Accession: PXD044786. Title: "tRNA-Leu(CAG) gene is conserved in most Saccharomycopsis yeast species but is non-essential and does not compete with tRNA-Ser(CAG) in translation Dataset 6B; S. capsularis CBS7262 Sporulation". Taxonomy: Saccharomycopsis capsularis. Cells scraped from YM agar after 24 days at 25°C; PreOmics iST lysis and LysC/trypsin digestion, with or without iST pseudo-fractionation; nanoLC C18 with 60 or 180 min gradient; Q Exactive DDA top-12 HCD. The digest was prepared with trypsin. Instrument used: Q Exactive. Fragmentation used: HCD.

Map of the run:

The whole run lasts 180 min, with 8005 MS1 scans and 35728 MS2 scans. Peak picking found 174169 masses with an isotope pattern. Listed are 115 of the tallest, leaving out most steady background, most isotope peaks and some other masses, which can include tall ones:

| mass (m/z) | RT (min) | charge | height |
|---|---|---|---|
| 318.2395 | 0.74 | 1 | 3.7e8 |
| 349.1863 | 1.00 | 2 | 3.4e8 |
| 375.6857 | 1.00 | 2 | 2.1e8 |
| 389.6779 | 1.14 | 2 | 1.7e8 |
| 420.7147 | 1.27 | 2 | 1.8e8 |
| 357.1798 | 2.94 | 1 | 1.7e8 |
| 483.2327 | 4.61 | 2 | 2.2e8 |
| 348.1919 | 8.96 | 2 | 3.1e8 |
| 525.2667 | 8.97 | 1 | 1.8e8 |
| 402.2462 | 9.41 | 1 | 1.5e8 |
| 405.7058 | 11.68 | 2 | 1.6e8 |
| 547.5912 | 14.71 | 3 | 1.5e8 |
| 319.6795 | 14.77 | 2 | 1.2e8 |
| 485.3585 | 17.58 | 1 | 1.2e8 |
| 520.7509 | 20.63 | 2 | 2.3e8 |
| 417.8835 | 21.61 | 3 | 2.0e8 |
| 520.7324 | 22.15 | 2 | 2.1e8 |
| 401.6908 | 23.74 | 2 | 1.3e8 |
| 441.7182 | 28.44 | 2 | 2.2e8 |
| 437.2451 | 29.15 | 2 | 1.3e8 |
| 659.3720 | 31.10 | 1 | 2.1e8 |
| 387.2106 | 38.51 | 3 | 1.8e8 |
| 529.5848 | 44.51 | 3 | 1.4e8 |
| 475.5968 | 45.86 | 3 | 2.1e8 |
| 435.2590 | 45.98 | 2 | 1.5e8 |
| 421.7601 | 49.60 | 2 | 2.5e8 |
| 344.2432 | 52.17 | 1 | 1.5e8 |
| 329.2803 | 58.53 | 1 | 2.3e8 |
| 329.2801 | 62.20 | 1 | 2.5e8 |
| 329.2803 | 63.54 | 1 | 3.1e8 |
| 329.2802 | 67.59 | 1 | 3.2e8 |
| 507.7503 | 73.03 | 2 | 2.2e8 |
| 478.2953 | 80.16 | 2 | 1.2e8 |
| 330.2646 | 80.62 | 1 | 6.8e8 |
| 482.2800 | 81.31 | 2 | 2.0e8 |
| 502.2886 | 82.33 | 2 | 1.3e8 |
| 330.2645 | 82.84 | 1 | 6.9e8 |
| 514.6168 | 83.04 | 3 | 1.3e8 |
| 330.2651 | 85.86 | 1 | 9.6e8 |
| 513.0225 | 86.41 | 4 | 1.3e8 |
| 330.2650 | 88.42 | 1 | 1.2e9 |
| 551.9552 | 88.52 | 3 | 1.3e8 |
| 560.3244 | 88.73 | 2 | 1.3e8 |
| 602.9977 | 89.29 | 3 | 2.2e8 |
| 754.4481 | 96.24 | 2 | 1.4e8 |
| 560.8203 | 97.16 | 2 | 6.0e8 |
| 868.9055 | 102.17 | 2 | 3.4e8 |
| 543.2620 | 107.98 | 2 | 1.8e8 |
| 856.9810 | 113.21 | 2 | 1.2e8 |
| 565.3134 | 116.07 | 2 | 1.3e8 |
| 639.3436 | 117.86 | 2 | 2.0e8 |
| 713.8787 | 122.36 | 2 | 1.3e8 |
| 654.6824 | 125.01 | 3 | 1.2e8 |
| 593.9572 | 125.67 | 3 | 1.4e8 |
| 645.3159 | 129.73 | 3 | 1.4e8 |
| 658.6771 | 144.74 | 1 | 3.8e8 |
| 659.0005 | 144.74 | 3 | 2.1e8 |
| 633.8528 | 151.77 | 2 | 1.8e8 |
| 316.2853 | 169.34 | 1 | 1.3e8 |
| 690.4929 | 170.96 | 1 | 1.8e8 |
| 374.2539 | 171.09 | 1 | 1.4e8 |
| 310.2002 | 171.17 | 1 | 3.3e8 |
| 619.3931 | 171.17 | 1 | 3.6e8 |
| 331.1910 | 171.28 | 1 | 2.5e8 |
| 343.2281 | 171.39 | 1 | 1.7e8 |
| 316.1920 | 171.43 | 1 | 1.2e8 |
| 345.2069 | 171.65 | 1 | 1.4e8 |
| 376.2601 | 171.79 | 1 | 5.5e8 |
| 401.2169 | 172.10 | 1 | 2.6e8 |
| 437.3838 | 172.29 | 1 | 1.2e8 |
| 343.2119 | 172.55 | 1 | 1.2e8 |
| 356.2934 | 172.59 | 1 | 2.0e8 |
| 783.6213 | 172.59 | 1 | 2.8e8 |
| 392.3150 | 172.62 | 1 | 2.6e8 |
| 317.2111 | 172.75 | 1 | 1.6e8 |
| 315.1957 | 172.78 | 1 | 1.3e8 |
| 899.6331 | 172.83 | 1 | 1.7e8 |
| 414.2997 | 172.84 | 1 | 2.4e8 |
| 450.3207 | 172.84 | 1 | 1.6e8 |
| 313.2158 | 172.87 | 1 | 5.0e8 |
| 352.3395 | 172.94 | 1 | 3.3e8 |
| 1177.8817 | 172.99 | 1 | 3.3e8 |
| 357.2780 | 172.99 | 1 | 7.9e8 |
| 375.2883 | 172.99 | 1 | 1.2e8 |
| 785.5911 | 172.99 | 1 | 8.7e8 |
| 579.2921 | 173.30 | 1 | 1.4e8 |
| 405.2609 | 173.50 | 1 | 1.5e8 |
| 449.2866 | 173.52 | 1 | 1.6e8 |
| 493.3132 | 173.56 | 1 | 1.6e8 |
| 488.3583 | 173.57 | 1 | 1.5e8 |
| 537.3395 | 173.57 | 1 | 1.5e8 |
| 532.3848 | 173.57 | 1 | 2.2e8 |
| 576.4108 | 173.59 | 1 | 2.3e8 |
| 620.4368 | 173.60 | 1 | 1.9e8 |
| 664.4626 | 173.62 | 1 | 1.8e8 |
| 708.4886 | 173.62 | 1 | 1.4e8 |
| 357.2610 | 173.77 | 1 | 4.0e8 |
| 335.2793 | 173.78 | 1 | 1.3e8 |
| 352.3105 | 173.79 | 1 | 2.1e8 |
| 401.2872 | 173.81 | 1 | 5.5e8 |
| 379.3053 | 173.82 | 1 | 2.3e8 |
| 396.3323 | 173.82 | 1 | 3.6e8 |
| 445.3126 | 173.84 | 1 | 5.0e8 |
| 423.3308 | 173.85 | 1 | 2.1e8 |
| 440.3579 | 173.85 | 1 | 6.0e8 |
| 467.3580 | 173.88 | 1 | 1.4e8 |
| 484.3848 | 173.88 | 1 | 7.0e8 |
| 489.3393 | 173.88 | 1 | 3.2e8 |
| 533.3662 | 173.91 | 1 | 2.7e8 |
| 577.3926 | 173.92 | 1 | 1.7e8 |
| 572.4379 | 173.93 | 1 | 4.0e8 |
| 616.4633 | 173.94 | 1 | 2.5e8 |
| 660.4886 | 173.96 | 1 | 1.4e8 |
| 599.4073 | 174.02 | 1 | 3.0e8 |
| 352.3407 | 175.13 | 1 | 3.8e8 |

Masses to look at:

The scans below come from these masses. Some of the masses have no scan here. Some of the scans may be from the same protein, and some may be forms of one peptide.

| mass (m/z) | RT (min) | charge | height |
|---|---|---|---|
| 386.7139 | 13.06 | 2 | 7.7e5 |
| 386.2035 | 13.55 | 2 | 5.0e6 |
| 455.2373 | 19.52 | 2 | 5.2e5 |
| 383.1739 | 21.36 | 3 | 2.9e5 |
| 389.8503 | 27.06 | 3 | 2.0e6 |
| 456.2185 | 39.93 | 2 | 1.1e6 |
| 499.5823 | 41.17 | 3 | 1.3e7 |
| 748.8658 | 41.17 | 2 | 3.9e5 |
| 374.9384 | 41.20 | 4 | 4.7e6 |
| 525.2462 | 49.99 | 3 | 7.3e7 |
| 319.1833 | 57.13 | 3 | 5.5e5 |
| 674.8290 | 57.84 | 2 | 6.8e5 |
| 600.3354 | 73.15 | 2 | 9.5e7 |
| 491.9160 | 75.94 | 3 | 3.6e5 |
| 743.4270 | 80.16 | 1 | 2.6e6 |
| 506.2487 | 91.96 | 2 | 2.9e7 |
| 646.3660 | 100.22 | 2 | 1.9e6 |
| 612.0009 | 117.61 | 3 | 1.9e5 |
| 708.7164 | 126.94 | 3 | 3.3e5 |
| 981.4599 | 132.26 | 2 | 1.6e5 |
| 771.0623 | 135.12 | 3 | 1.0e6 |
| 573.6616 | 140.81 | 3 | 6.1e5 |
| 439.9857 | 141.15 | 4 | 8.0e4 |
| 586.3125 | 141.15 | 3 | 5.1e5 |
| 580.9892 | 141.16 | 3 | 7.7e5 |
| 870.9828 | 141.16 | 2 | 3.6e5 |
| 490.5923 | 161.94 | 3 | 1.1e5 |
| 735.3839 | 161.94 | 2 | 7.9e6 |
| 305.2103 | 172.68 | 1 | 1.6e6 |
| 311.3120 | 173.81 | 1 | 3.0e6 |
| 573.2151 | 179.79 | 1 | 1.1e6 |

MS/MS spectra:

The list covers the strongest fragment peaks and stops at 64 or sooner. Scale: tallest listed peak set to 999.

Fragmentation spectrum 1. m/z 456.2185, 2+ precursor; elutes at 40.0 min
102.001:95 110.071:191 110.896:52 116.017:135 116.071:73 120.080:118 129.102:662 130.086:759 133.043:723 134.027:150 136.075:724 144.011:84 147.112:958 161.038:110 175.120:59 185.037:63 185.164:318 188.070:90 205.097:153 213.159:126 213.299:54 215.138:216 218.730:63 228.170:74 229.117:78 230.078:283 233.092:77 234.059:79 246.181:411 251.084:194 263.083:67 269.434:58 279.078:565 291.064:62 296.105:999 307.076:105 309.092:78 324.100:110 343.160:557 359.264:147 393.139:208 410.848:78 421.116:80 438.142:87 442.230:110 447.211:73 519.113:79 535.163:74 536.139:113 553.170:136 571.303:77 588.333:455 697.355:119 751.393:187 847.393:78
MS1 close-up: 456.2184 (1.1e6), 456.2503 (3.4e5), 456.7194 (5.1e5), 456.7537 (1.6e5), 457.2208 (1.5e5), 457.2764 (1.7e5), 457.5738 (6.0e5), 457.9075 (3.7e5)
Peptide candidates: {"C[+57.0215]YNDLVK": "confident"}
Annotation: y1-H2O at 129.102; y1-NH3 at 130.086; a1 at 133.043; imm. Y at 136.075; y1 at 147.112; internal LV-CO at 185.164; internal LV at 213.159; y2-H2O at 228.170; internal DL at 229.117; internal ND at 230.078; y2 at 246.181; a2 at 296.105; b2 at 324.100; internal NDL at 343.160; y3 at 359.264; internal YND at 393.139; b3-NH3 at 421.116; b3 at 438.142; internal NDLV at 442.230; prec-H2O²⁺ at 447.211; b4-H2O at 535.163; b4-NH3 at 536.139; b4 at 553.170; y5-NH3 at 571.303; y5 at 588.333; y6 at 751.393

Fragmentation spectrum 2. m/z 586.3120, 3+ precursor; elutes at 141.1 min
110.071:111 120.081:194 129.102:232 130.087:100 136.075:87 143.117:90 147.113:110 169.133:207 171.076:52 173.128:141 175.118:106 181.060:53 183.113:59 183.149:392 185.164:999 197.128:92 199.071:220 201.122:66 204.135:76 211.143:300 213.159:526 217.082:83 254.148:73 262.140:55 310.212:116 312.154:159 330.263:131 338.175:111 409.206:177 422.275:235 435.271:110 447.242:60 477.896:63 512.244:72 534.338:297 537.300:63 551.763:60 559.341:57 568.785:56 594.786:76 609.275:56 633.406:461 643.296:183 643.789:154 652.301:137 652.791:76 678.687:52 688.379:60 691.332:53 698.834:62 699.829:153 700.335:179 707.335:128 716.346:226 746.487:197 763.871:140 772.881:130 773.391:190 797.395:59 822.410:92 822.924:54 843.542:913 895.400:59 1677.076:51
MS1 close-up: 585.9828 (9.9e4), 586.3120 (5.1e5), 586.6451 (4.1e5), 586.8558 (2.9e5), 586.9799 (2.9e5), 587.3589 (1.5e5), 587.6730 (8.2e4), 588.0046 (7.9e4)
Peptide candidates: {"IVLPVDFVIADKFDK plus a calcium ion in place of two protons (+37.947 Da), site not determined": "probable"}
Annotation: imm. F at 120.081; y1-H2O at 129.102; y1-NH3 at 130.087; y1 at 147.113; a2 at 185.164; b2 at 213.159; y2 at 262.140; internal VLP at 310.212; y3 at 409.206; y12³⁺ at 477.896; y4 at 537.300; y10-H2O²⁺ at 609.275; y12-H2O²⁺ at 707.335; y12²⁺ at 716.346; y13-H2O²⁺ at 763.871; y13²⁺ at 772.881; b14-NH3²⁺ at 797.395; b7 at 822.410

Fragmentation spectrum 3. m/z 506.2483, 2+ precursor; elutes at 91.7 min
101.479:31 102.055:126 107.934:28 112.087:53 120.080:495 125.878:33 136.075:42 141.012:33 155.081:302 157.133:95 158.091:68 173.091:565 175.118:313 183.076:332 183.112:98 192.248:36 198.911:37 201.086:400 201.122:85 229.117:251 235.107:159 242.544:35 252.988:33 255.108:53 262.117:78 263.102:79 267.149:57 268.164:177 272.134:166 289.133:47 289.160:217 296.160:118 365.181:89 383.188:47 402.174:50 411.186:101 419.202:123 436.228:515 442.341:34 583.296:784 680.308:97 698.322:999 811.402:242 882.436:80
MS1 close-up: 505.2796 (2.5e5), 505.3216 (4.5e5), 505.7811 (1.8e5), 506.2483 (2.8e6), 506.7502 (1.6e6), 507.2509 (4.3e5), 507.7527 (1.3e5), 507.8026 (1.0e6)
Peptide candidates: {"EAIDFFNR": "confident"}
Annotation: a1 at 102.055; imm. R-NH3 at 112.087; imm. F at 120.080; y1-NH3 at 158.091; a2 at 173.091; y1 at 175.118; b2-H2O at 183.076; b2 at 201.086; internal ID-CO at 201.122; internal ID at 229.117; internal DF-CO at 235.107; internal FN at 262.117; internal DF at 263.102; y2-NH3 at 272.134; y2 at 289.160; b3-H2O at 296.160; b4-H2O at 411.186; y3-NH3 at 419.202; y3 at 436.228; y4 at 583.296; y5-H2O at 680.308; y5 at 698.322; y6 at 811.402; y7 at 882.436

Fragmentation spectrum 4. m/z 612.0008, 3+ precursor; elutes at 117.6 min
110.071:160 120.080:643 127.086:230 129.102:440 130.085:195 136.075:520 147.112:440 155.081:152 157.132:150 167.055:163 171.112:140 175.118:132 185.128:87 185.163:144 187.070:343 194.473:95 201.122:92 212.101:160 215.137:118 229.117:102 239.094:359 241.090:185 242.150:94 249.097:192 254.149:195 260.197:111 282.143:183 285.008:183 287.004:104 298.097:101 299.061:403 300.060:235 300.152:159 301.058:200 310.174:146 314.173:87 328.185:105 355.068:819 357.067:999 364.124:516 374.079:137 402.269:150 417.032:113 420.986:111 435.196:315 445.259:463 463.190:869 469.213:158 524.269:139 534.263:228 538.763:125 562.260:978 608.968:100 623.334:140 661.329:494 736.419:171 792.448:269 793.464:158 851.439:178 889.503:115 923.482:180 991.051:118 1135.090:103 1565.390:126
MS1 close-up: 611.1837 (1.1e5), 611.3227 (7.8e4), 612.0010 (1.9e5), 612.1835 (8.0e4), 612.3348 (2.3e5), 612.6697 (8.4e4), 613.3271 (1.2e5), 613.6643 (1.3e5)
Peptide candidates: {"[-17.0265]-QHDVVVIGGGPGGYIAAIK": "confident"}
Annotation: imm. H at 110.071; y1-H2O at 129.102; y1-NH3 at 130.085; imm. Y at 136.075; y1 at 147.112; internal GGP at 212.101; b2 at 249.097; y2 at 260.197; b3 at 364.124; y4 at 402.269; a4 at 435.196; y9²⁺ at 445.259; b4 at 463.190; a5 at 534.263; b5 at 562.260; b6 at 661.329; y9 at 889.503

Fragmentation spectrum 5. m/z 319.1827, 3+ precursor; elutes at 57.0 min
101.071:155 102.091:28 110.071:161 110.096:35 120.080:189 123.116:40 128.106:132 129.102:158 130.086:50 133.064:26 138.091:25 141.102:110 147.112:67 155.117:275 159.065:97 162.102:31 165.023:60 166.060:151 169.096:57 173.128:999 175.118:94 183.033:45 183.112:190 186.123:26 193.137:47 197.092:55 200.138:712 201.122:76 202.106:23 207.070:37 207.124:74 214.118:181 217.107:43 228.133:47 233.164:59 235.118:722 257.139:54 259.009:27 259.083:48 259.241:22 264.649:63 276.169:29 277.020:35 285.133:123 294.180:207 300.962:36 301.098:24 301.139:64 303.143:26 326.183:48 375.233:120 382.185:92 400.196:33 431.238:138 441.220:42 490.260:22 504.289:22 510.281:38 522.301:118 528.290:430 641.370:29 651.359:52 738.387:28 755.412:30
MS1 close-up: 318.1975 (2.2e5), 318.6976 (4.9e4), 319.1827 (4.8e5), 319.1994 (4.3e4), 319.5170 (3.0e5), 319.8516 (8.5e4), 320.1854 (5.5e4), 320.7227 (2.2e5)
Peptide candidates: {"TVNIPHFK": "confident"}
Annotation: imm. H at 110.071; imm. F at 120.080; y1-H2O at 129.102; y1-NH3 at 130.086; y1 at 147.112; a2 at 173.128; b2-H2O at 183.112; b2 at 201.122; y4²⁺ at 264.649; y2-H2O at 276.169; y2 at 294.180; internal PHF at 382.185; y3 at 431.238; y4-H2O at 510.281; y4 at 528.290; y5 at 641.370; y6-NH3 at 738.387; y6 at 755.412

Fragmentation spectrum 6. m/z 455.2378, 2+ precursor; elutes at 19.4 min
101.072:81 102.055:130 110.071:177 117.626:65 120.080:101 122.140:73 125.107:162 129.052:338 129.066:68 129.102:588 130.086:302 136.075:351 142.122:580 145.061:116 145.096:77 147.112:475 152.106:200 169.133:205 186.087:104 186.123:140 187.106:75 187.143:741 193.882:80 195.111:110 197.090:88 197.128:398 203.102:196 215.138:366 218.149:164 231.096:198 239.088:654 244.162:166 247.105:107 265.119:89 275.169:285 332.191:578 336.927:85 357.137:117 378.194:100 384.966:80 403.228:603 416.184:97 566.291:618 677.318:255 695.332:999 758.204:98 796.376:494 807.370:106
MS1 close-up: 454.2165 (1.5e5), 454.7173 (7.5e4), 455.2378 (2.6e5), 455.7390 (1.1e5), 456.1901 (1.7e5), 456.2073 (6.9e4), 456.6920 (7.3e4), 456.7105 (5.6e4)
Peptide candidates: {"LTEYAGGAK": "confident"}
Annotation: internal AG-CO at 101.072; imm. E at 102.055; internal AG at 129.066; y1-H2O at 129.102; y1-NH3 at 130.086; imm. Y at 136.075; y1 at 147.112; internal AGG at 186.087; a2 at 187.143; b2-H2O at 197.128; internal TE-CO at 203.102; b2 at 215.138; y2 at 218.149; internal TE at 231.096; y3 at 275.169; y4 at 332.191; y5 at 403.228; y6 at 566.291; y7-H2O at 677.318; y7 at 695.332; y8 at 796.376

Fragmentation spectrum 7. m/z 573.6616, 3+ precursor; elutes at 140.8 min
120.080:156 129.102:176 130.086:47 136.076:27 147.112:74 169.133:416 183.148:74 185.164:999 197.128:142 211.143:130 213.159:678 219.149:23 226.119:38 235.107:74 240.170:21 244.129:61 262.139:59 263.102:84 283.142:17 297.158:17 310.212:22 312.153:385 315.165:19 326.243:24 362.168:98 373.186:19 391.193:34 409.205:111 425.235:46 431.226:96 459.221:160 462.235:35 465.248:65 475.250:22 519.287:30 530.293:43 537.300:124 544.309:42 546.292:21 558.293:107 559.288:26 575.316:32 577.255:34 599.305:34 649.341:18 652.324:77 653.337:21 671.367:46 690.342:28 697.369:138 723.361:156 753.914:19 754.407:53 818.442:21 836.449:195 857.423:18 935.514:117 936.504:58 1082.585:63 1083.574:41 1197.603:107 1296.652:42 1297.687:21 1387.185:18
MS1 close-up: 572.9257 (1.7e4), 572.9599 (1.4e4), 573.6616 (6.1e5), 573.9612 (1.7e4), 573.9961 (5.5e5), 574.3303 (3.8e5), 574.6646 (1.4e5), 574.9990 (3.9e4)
Against scan 2, this peptide measures about 37.95 Da lighter. The peaks in common include scan 2's b2, y1, y2, y3 and y4. Shifted by that mass, divided by the ion's charge: scan 2's y12²⁺ to 697.369, y12³⁺ to 465.248, y13²⁺ to 753.914.
Peptide candidates: {"IVLPVDFVIADKFDK": "confident"}
Annotation: imm. F at 120.080; y1-H2O at 129.102; y1-NH3 at 130.086; y1 at 147.112; internal PV-CO at 169.133; internal LP-CO at 183.148; a2 at 185.164; internal PV at 197.128; internal LP at 211.143; b2 at 213.159; internal DF-CO at 235.107; y2-H2O at 244.129; y2 at 262.139; internal DF at 263.102; internal VLP at 310.212; internal PVD at 312.153; internal ADK at 315.165; b3 at 326.243; internal VDF at 362.168; y3-H2O at 391.193; y3 at 409.205; internal LPVD at 425.235; internal PVDF at 459.221; internal ADKF at 462.235; y12³⁺ at 465.248; internal DFVI at 475.250; y4-H2O at 519.287; y4 at 537.300; internal PVDFV at 558.293; y10²⁺ at 599.305; y5 at 652.324; y12²⁺ at 697.369; y6 at 723.361; y13²⁺ at 753.914; y7-H2O at 818.442; y7 at 836.449; y8 at 935.514; y9 at 1082.585; y10 at 1197.603

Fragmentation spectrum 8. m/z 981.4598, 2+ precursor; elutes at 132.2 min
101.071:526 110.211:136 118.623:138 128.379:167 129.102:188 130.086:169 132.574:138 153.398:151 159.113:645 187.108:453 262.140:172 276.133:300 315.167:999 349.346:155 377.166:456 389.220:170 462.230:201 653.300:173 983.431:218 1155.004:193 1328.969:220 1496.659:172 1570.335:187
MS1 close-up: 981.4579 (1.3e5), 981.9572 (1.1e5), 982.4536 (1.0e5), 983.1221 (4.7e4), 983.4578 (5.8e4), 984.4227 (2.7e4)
Peptide candidates: {"SVQFLEQFSDQYIDDK": "probable"}
Annotation: imm. Q at 101.071; y1-H2O at 129.102; y1-NH3 at 130.086; a2 at 159.113; b2 at 187.108; y2 at 262.140; internal QF at 276.133; b3 at 315.167; y3 at 377.166; internal QFL at 389.220; b4 at 462.230; y8 at 983.431

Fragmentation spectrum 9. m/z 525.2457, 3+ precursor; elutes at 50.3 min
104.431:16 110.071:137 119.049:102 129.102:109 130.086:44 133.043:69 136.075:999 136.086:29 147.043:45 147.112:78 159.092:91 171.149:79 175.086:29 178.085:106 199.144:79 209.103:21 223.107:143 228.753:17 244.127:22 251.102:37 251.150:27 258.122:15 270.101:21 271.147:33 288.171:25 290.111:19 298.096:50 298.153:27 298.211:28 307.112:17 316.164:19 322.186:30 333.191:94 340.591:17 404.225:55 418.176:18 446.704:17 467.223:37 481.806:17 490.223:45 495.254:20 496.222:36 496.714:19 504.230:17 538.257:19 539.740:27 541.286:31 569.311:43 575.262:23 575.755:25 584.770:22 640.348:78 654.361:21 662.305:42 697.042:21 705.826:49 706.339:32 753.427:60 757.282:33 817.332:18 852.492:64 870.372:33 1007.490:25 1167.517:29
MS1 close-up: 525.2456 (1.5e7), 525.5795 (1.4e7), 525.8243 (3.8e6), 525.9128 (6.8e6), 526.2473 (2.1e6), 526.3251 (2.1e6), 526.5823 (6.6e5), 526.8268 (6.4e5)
Peptide candidates: {"YSGVC[+57.0215]HTDLHAWK": "confident"}
Annotation: imm. H at 110.071; y1-H2O at 129.102; y1-NH3 at 130.086; imm. C(cam) at 133.043; imm. Y at 136.075; y1 at 147.112; imm. W at 159.092; internal HA at 209.103; a2 at 223.107; internal SGV at 244.127; b2 at 251.102; internal LH at 251.150; internal AW at 258.122; internal C[+57.0215]H-CO at 270.101; y4²⁺ at 271.147; b3-H2O at 290.111; internal C[+57.0215]H at 298.096; y2-NH3 at 316.164; internal LHA at 322.186; y2 at 333.191; y3 at 404.225; internal HTDL at 467.223; y8-H2O²⁺ at 495.254; y4 at 541.286; y9-H2O²⁺ at 575.262; y9-NH3²⁺ at 575.755; y5 at 654.361; y11²⁺ at 662.305; y12²⁺ at 705.826; y8 at 1007.490; y9 at 1167.517

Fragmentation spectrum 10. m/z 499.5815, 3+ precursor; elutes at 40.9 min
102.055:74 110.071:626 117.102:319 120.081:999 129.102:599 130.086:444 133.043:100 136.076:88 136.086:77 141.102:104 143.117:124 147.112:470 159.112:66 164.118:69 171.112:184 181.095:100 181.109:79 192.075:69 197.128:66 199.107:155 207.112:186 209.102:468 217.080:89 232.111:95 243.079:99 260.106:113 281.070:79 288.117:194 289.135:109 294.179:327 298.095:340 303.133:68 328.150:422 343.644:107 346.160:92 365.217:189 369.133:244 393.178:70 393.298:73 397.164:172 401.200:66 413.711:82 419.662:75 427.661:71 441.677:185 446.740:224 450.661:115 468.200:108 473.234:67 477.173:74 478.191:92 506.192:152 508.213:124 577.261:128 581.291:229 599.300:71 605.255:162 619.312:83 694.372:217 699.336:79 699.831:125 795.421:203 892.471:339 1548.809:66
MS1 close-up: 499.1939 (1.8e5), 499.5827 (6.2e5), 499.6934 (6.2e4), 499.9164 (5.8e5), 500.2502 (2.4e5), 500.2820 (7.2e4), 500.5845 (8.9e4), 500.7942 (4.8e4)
Peptide candidates: {"VC[+57.0215]HAHPTLSEAFK": "confident"}
Annotation: imm. E at 102.055; imm. H at 110.071; imm. F at 120.081; y1-H2O at 129.102; y1-NH3 at 130.086; imm. C(cam) at 133.043; y1 at 147.112; internal PT-CO at 171.112; internal PT-H2O at 181.095; internal HA-CO at 181.109; internal PT at 199.107; internal HA at 209.102; internal SE at 217.080; a2 at 232.111; b2 at 260.106; internal SEA at 288.117; y2 at 294.179; internal C[+57.0215]H at 298.095; b5²⁺ at 303.133; internal HAH at 346.160; y3 at 365.217; internal C[+57.0215]HA at 369.133; b7-H2O²⁺ at 393.178; b3 at 397.164; internal LSEA at 401.200; y8²⁺ at 446.740; b4 at 468.200; internal C[+57.0215]HAH at 506.192; a5 at 577.261; y5 at 581.291; internal PTLSEA at 599.300; b5 at 605.255; y11²⁺ at 619.312; y6 at 694.372; y12²⁺ at 699.336; y12²⁺ 13C at 699.831; y7 at 795.421; y8 at 892.471

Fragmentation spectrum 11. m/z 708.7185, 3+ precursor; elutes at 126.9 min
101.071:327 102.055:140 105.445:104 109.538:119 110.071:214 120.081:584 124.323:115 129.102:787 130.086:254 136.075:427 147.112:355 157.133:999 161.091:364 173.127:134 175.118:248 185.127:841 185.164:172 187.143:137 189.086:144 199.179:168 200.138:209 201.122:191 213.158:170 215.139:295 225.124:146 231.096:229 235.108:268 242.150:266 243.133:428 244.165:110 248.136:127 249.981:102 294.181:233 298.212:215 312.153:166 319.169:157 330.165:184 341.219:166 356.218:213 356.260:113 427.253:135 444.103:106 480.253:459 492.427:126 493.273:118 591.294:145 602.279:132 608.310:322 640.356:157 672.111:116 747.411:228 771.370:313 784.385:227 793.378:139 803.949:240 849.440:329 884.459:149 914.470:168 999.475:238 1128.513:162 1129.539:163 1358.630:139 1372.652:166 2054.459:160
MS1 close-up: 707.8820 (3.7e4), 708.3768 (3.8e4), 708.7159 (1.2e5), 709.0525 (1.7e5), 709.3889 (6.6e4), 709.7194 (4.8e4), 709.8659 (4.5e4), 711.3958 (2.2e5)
Peptide candidates: {"ALLELQVTKEDLYQSFAR": "confident"}
Annotation: imm. Q at 101.071; imm. E at 102.055; imm. F at 120.081; imm. Y at 136.075; a2 at 157.133; y1 at 175.118; b2 at 185.127; b3 at 298.212; internal LLE at 356.218; b4 at 427.253; y4 at 480.253; y5-NH3 at 591.294; y5 at 608.310; y6 at 771.370; y13-NH3²⁺ at 784.385; y14²⁺ at 849.440; y7 at 884.459; y8 at 999.475; y9 at 1128.513

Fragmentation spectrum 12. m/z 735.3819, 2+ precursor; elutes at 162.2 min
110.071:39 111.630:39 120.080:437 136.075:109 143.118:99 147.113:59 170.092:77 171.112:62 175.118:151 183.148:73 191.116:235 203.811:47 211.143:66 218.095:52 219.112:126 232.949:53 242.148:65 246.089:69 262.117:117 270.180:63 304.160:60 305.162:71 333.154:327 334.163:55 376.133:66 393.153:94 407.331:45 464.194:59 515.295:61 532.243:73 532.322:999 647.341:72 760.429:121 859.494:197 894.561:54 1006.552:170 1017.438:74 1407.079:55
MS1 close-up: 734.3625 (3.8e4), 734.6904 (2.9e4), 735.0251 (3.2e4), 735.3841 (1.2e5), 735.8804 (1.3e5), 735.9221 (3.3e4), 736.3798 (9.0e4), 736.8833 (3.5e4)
Peptide candidates: {"AFNMFVLDPIFR": "confident"}
Annotation: imm. F at 120.080; y1 at 175.118; internal PI-CO at 183.148; a2 at 191.116; internal PI at 211.143; internal NM-CO at 218.095; b2 at 219.112; internal NM at 246.089; internal FN at 262.117; a3 at 305.162; b3 at 333.154; b4 at 464.194; y4-NH3 at 515.295; y4 at 532.322; y6 at 760.429; y7 at 859.494

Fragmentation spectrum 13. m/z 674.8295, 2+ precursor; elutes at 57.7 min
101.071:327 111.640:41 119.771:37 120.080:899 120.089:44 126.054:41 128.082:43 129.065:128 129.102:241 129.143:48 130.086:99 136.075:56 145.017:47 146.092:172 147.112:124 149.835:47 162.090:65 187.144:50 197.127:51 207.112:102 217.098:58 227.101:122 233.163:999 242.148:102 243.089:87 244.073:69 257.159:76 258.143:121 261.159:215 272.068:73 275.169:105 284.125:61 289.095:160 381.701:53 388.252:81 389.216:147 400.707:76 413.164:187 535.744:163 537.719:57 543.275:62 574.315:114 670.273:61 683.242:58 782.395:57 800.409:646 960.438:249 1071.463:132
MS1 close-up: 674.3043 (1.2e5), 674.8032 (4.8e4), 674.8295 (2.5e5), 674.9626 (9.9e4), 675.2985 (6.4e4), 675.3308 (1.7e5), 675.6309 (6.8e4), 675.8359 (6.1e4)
Peptide candidates: {"FIQC[+57.0215]PEGELQK": "confident"}
Annotation: imm. Q at 101.071; imm. F at 120.080; y1-H2O at 129.102; y1-NH3 at 130.086; y1 at 147.112; internal PE at 227.101; a2 at 233.163; internal IQ at 242.148; y2-H2O at 257.159; y2-NH3 at 258.143; b2 at 261.159; y2 at 275.169; internal QC[+57.0215] at 289.095; y3 at 388.252; b3 at 389.216; y7²⁺ at 400.707; internal PEGE at 413.164; y9-H2O²⁺ at 535.744; y5 at 574.315; y7-H2O at 782.395; y7 at 800.409; y8 at 960.438; y9-NH3 at 1071.463

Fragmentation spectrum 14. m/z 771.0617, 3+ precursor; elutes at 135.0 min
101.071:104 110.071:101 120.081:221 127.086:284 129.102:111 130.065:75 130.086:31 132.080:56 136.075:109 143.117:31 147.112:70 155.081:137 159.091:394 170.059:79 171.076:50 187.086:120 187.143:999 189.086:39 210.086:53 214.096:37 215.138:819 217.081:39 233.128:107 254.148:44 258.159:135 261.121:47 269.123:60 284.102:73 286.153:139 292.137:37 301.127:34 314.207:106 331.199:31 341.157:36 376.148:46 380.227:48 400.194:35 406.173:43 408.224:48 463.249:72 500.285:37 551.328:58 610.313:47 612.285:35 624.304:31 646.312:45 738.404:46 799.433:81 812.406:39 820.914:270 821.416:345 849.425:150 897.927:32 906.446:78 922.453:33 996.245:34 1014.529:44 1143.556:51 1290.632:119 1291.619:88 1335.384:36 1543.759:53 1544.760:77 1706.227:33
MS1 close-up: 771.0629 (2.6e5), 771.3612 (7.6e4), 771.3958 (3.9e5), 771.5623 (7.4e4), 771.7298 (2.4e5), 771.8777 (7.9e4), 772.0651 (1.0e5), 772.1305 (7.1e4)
Peptide candidates: {"TIVWNGPPGVFEFEKFSAGTK": "confident"}
Annotation: imm. F at 120.081; internal GP-CO at 127.086; y1-H2O at 129.102; y1-NH3 at 130.086; y1 at 147.112; internal GP at 155.081; imm. W at 159.091; a2 at 187.143; b2 at 215.138; internal PGV at 254.148; internal VW-CO at 258.159; internal NGP at 269.123; internal VW at 286.153; internal WN at 301.127; b3 at 314.207; internal VWN at 400.194; y5 at 463.249; b4 at 500.285; y6 at 610.313; y7 at 738.404; y15-NH3²⁺ at 812.406; y15²⁺ at 820.914; y15²⁺ 13C at 821.416; y16²⁺ at 849.425; y17-NH3²⁺ at 897.927; y17²⁺ at 906.446; y9 at 1014.529; y10 at 1143.556; y11 at 1290.632; y14 at 1543.759; y14 13C at 1544.760

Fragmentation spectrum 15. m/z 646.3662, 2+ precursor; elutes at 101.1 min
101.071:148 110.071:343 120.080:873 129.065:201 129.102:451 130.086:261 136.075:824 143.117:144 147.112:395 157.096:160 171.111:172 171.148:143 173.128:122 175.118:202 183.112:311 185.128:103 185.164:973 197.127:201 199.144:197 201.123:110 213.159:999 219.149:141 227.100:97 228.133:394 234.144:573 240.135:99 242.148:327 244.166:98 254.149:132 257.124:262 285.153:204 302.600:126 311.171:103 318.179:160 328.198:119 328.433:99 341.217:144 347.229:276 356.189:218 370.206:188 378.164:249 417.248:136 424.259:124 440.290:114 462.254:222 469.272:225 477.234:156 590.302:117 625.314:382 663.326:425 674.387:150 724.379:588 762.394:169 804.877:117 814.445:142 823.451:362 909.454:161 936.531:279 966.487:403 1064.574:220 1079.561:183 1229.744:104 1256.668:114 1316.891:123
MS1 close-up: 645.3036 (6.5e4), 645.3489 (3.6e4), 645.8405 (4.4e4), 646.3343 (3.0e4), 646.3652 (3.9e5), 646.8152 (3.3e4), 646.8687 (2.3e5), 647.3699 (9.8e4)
Peptide candidates: {"GAVGALVVYDISK": "confident"}
Annotation: a2 at 101.071; b2 at 129.065; y1-H2O at 129.102; y1-NH3 at 130.086; imm. Y at 136.075; y1 at 147.112; b3 at 228.133; y2 at 234.144; internal GAL at 242.148; b4 at 285.153; a5 at 328.198; internal VGAL at 341.217; y3 at 347.229; b5 at 356.189; internal VYD at 378.164; y4 at 462.254; b6 at 469.272; internal VVYD at 477.234; y5 at 625.314; y6 at 724.379; y7 at 823.451; y8 at 936.531

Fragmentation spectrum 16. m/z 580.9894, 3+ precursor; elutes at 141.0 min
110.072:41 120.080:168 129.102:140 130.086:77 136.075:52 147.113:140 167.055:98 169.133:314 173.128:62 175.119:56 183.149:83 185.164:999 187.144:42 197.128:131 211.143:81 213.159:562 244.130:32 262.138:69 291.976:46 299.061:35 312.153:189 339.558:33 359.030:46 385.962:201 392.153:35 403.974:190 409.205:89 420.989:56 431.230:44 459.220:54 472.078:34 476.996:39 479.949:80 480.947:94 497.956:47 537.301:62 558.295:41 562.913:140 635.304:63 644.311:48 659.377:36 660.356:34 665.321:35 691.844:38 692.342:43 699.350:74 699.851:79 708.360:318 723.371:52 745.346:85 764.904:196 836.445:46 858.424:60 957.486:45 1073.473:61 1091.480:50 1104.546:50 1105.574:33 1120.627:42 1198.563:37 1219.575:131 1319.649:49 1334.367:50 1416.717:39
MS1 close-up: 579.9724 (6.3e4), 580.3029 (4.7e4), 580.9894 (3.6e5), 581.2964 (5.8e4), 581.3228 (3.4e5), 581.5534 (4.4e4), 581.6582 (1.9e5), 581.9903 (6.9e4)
Against scan 7, this peptide measures about 21.98 Da heavier. The peaks in common include that scan's b2, y1, y2, y3 and y4. Moved by the same mass, divided by the ion's charge: scan 7's y6 to 745.346, y7 to 858.424, y8 to 957.486, y10 to 1219.575, y12²⁺ to 708.360.
Peptide candidates: {"IVLPVDFVIADKFDK with a sodium ion in place of a proton (+21.982 Da); the site is not settled": "probable"}
Annotation: imm. F at 120.080; y1-H2O at 129.102; y1-NH3 at 130.086; y1 at 147.113; internal PV-CO at 169.133; internal LP-CO at 183.149; a2 at 185.164; internal PV at 197.128; internal LP at 211.143; b2 at 213.159; y2-H2O at 244.130; y2 at 262.138; internal PVD at 312.153; y3 at 409.205; internal PVDF at 459.220; y4 at 537.301; y12-H2O²⁺ at 699.350; y12-NH3²⁺ at 699.851; y12²⁺ at 708.360; y6 at 745.346; y13²⁺ at 764.904; y7 at 858.424; y8 at 957.486; y10 at 1219.575

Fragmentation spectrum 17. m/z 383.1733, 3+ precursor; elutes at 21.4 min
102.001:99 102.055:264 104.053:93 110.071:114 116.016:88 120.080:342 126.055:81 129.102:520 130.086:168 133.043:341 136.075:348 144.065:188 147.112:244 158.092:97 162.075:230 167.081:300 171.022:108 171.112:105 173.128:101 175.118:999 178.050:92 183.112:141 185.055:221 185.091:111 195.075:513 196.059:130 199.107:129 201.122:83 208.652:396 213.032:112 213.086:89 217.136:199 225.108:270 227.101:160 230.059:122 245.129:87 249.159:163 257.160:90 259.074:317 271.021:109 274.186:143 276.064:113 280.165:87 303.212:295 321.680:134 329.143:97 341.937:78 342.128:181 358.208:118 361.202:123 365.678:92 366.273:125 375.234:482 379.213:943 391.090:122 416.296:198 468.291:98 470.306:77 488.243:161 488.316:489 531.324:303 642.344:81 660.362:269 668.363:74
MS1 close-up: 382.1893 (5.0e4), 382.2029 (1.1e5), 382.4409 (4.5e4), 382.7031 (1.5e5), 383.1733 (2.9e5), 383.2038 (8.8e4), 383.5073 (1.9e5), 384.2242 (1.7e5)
Peptide candidates: {"C[+57.0215]DDPEDLKR": "confident"}
Annotation: imm. E at 102.055; a1 at 133.043; y1-NH3 at 158.092; y1 at 175.118; y3²⁺ at 208.652; y4-H2O²⁺ at 257.160; b2 at 276.064; y2 at 303.212; y5-H2O²⁺ at 321.680; internal DPE at 342.128; y6²⁺ at 379.213; b3 at 391.090; y3 at 416.296; y4 at 531.324; y5 at 660.362

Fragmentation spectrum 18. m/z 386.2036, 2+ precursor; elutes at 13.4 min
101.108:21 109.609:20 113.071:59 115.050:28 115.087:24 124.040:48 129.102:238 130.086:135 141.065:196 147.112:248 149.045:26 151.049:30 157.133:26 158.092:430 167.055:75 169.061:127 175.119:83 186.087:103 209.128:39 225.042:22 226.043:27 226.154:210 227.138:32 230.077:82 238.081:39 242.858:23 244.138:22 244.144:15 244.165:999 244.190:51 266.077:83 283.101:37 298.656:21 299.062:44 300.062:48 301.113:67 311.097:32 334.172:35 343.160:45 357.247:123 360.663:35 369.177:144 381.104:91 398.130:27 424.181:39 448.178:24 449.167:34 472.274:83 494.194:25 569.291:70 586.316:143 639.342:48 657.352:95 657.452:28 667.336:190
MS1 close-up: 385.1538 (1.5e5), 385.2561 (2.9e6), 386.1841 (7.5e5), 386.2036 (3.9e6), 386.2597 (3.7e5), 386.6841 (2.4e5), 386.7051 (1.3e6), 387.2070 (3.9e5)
Peptide candidates: {"NANDLPK": "probable"}
Annotation: imm. K at 101.108; y1-H2O at 129.102; y1-NH3 at 130.086; y1 at 147.112; a2 at 158.092; b2-NH3 at 169.061; b2 at 186.087; y2-H2O at 226.154; y2-NH3 at 227.138; internal ND at 230.077; y2 at 244.165; b3-NH3 at 283.101; internal AND at 301.113; internal NDL at 343.160; y3 at 357.247; b4-NH3 at 398.130; y4 at 472.274; y5-NH3 at 569.291; y5 at 586.316; y6-H2O at 639.342; y6 at 657.352

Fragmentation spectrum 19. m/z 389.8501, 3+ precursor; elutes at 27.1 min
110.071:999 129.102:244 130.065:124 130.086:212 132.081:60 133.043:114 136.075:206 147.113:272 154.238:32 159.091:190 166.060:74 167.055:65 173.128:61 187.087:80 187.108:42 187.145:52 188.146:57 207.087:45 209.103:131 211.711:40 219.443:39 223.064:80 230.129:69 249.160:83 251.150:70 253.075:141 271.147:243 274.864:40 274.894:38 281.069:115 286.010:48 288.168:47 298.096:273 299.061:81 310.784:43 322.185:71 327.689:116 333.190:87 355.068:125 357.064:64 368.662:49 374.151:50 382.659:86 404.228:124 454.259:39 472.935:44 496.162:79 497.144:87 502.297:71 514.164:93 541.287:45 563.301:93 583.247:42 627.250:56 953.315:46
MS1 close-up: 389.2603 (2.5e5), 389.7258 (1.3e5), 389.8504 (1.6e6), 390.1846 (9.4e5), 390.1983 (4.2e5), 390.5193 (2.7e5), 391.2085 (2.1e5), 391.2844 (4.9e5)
Relative to scan 9, this peptide measures about 406.19 Da lighter. Shared peaks include that scan's y1, y2, y3, y4 and y4²⁺.
Peptide candidates: {"C[+57.0215]HTDLHAWK": "confident"}
Annotation: imm. H at 110.071; y1-H2O at 129.102; y1-NH3 at 130.086; a1 at 133.043; y1 at 147.113; imm. W at 159.091; internal HA at 209.103; internal LH at 251.150; y4²⁺ at 271.147; b2 at 298.096; internal LHA at 322.185; y5²⁺ at 327.689; y2 at 333.190; b6²⁺ at 382.659; y3 at 404.228; b4-H2O at 496.162; b4 at 514.164; y4 at 541.287; b5 at 627.250

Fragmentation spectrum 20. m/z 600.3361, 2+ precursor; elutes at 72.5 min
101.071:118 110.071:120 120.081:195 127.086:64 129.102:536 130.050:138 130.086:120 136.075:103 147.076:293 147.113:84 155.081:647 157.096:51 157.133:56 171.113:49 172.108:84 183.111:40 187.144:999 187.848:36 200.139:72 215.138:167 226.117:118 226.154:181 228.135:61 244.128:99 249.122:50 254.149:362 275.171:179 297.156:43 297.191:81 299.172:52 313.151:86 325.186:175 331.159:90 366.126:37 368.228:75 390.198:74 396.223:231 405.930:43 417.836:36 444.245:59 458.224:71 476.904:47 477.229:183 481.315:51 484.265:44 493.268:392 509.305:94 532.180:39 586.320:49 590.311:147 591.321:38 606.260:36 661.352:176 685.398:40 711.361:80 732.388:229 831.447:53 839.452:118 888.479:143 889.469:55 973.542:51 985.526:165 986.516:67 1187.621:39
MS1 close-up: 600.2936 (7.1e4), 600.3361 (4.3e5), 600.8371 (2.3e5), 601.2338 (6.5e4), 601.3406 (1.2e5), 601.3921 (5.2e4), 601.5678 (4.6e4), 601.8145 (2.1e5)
Peptide candidates: {"TLPGVAALSDKQ": "confident"}
Annotation: imm. Q at 101.071; internal PG-CO at 127.086; internal GV-CO at 129.102; y1-NH3 at 130.050; y1 at 147.076; internal PG at 155.081; internal GV at 157.096; internal VA at 171.113; a2 at 187.144; b2 at 215.138; internal GVA at 228.135; internal DK at 244.128; internal PGV at 254.149; y2 at 275.171; internal GVAA at 299.172; internal SDK-H2O at 313.151; internal PGVA at 325.186; internal SDK at 331.159; y3 at 390.198; internal PGVAA at 396.223; internal LSDK at 444.245; y4 at 477.229; y10-H2O²⁺ at 484.265; y10²⁺ at 493.268; internal PGVAAL at 509.305; y5 at 590.311; prec-H2O²⁺ at 591.321; y6 at 661.352; y7 at 732.388; y8 at 831.447; y9 at 888.479; y10 at 985.526

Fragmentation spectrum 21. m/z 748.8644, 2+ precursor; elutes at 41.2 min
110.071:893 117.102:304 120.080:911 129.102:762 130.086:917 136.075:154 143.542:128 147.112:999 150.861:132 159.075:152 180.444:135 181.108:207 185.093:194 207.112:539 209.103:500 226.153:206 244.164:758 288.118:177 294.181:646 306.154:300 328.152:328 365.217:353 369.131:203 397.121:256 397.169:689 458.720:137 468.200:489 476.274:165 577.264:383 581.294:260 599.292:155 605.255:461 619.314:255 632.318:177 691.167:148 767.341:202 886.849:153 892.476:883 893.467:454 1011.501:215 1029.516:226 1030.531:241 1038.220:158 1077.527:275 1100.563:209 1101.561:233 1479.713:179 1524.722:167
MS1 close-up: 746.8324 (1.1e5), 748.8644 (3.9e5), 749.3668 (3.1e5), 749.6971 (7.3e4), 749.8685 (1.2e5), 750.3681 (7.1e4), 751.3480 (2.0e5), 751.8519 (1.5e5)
The same neutral mass as scan 10, at another charge and at about the same time. Recurring here: that scan's b4, b5, y1, y2, y3, y5, y8 and y11²⁺.
Peptide candidates: {"VC[+57.0215]HAHPTLSEAFK": "confident"}
Annotation: imm. H at 110.071; imm. F at 120.080; y1-H2O at 129.102; y1-NH3 at 130.086; y1 at 147.112; internal HA-CO at 181.108; internal HA at 209.103; internal SEA at 288.118; y2 at 294.181; internal AHP at 306.154; y3 at 365.217; internal C[+57.0215]HA at 369.131; b3 at 397.169; b8²⁺ at 458.720; b4 at 468.200; a5 at 577.264; y5 at 581.294; b5 at 605.255; y11²⁺ at 619.314; y8 at 892.476; y9 at 1029.516; y10 at 1100.563; y10 13C at 1101.561

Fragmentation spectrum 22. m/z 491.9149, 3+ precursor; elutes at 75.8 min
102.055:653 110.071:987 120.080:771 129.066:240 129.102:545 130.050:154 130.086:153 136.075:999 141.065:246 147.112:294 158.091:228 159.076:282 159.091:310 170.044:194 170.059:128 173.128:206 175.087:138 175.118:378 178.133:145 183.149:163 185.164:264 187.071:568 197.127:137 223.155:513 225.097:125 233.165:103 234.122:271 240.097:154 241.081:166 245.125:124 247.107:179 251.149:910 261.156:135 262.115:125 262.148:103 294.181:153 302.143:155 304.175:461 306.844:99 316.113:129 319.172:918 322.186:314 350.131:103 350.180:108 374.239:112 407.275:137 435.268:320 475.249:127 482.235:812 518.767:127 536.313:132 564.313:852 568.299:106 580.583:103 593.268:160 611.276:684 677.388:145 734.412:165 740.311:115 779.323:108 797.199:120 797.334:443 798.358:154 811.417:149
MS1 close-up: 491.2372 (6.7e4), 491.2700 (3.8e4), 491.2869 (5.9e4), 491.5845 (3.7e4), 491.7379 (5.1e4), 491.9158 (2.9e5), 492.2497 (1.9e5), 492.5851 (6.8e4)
Peptide candidates: none found

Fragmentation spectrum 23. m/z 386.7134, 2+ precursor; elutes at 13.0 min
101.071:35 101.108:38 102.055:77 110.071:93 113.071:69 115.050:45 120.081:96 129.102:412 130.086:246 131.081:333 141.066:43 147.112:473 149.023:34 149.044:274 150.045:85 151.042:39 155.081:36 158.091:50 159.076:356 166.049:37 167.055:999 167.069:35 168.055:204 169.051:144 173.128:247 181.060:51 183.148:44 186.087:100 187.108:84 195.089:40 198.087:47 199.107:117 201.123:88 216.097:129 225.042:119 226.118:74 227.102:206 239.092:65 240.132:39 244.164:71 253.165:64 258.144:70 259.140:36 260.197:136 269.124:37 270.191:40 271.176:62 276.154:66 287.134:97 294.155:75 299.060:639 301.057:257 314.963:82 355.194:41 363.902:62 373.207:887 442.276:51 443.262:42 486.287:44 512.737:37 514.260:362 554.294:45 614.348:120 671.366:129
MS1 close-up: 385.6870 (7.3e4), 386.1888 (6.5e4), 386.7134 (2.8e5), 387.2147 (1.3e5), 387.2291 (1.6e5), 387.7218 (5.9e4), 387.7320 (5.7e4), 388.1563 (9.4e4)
Peptide candidates: {"TGGAIPEK": "confident"}
Annotation: imm. K at 101.108; imm. E at 102.055; y1-H2O at 129.102; y1-NH3 at 130.086; a2 at 131.081; b2-H2O at 141.066; y1 at 147.112; b2 at 159.076; internal GGA at 186.087; b3-H2O at 198.087; b3 at 216.097; y2-H2O at 258.144; a4 at 259.140; b4-H2O at 269.124; y2 at 276.154; b4 at 287.134; y3-H2O at 355.194; y3 at 373.207; y4 at 486.287; y6 at 614.348; y7 at 671.366

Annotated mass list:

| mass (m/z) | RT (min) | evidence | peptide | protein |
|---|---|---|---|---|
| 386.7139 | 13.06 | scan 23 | TGGAIPEK | Zinc finger-containing protein (A0AAV5QIB5) |
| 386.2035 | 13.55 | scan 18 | NANDLPK | Elongation factor 2 (A0AAV5QQ82) |
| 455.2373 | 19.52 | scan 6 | LTEYAGGAK | Tryptophan synthase (A0AAV5QL85) |
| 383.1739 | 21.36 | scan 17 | C[+57.0215]DDPEDLKR | Zinc finger-containing protein (A0AAV5QIB5) |
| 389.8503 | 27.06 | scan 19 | C[+57.0215]HTDLHAWK | alcohol dehydrogenase (A0AAV5QNU6) |
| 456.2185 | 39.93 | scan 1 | C[+57.0215]YNDLVK | Arp2/3 complex 34 kDa subunit (A0AAV5QI73) |
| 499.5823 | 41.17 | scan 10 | VC[+57.0215]HAHPTLSEAFK | Dihydrolipoyl dehydrogenase (A0AAV5QH61) |
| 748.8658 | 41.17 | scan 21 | VC[+57.0215]HAHPTLSEAFK | Dihydrolipoyl dehydrogenase (A0AAV5QH61) |
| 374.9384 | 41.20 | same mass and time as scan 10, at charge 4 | VC[+57.0215]HAHPTLSEAFK | Dihydrolipoyl dehydrogenase (A0AAV5QH61) |
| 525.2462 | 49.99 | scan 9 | YSGVC[+57.0215]HTDLHAWK | alcohol dehydrogenase (A0AAV5QNU6) |
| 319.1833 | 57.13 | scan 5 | TVNIPHFK | Zinc finger-containing protein (A0AAV5QIB5) |
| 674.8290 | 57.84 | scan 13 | FIQC[+57.0215]PEGELQK | RuvB-like helicase (A0AAV5QIB0) |
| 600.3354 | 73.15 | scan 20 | TLPGVAALSDKQ | Phosphoglycerate kinase (A0AAV5QN90) |
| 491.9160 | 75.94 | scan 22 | unlabelled | - |
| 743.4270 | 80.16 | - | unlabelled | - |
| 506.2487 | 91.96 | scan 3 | EAIDFFNR | alcohol dehydrogenase (A0AAV5QNU6) |
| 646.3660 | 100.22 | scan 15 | GAVGALVVYDISK | Rab family GTPase (A0AAV5QMN9) |
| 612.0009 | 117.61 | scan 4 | [-17.0265]-QHDVVVIGGGPGGYIAAIK | Dihydrolipoyl dehydrogenase (A0AAV5QH61) |
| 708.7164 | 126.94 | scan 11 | ALLELQVTKEDLYQSFAR | Elongation factor 2 (A0AAV5QQ82) |
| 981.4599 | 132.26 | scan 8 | SVQFLEQFSDQYIDDK | RuvB-like helicase (A0AAV5QIB0) |
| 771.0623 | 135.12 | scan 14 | TIVWNGPPGVFEFEKFSAGTK | Phosphoglycerate kinase (A0AAV5QN90) |
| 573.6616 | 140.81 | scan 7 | IVLPVDFVIADKFDK | Phosphoglycerate kinase (A0AAV5QN90) |
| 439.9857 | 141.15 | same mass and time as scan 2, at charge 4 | IVLPVDFVIADKFDK and a calcium ion in place of two protons (+37.947 Da), position not fixed by the fragments | Phosphoglycerate kinase (A0AAV5QN90) |
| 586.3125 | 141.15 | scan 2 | IVLPVDFVIADKFDK, carrying a calcium ion in place of two protons (+37.947 Da) at an undetermined site | Phosphoglycerate kinase (A0AAV5QN90) |
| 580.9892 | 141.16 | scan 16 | IVLPVDFVIADKFDK, carrying a sodium ion in place of a proton (+21.982 Da) at an undetermined site | Phosphoglycerate kinase (A0AAV5QN90) |
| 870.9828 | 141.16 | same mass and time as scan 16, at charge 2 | IVLPVDFVIADKFDK + a sodium ion in place of a proton (+21.982 Da) (site open) | Phosphoglycerate kinase (A0AAV5QN90) |
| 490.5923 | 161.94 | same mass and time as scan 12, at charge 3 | AFNMFVLDPIFR | Elongation factor 2 (A0AAV5QQ82) |
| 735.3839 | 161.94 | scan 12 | AFNMFVLDPIFR | Elongation factor 2 (A0AAV5QQ82) |
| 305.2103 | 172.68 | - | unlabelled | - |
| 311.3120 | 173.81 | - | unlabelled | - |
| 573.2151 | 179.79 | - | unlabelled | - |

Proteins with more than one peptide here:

- Scans 2, 7, 14, 16 and 20: 3 peptides of Phosphoglycerate kinase (DASC09_031200, A0AAV5QN90, Saccharomycopsis crataegensis). These scans cover residues 278-292, 331-351 and 405-416 of its 416 residues.
- Scans 3, 9 and 19: 3 peptides of alcohol dehydrogenase (DASC09_031580, A0AAV5QNU6, Saccharomycopsis crataegensis). These scans cover residues 65-77 and 330-337 of its 374 residues.
- Scans 4, 10 and 21: 2 peptides of Dihydrolipoyl dehydrogenase (DASC09_015950, A0AAV5QH61, Saccharomycopsis crataegensis). These scans cover residues 27-45 and 469-481 of its 494 residues.
- Scans 5, 17 and 23: 3 peptides of Zinc finger-containing protein (DASC09_015550, A0AAV5QIB5, Saccharomycopsis crataegensis). These scans cover residues 296-303, 324-331 and 339-347 of its 473 residues.
- Scans 8 and 13: 2 peptides of RuvB-like helicase (DASC09_017890, A0AAV5QIB0, Saccharomycopsis crataegensis). These scans cover residues 218-228 and 433-448 of its 465 residues.
- Scans 11, 12 and 18: 3 peptides of Elongation factor 2 (DASC09_040460, A0AAV5QQ82, Saccharomycopsis crataegensis). These scans cover residues 163-180, 272-283 and 497-503 of its 842 residues.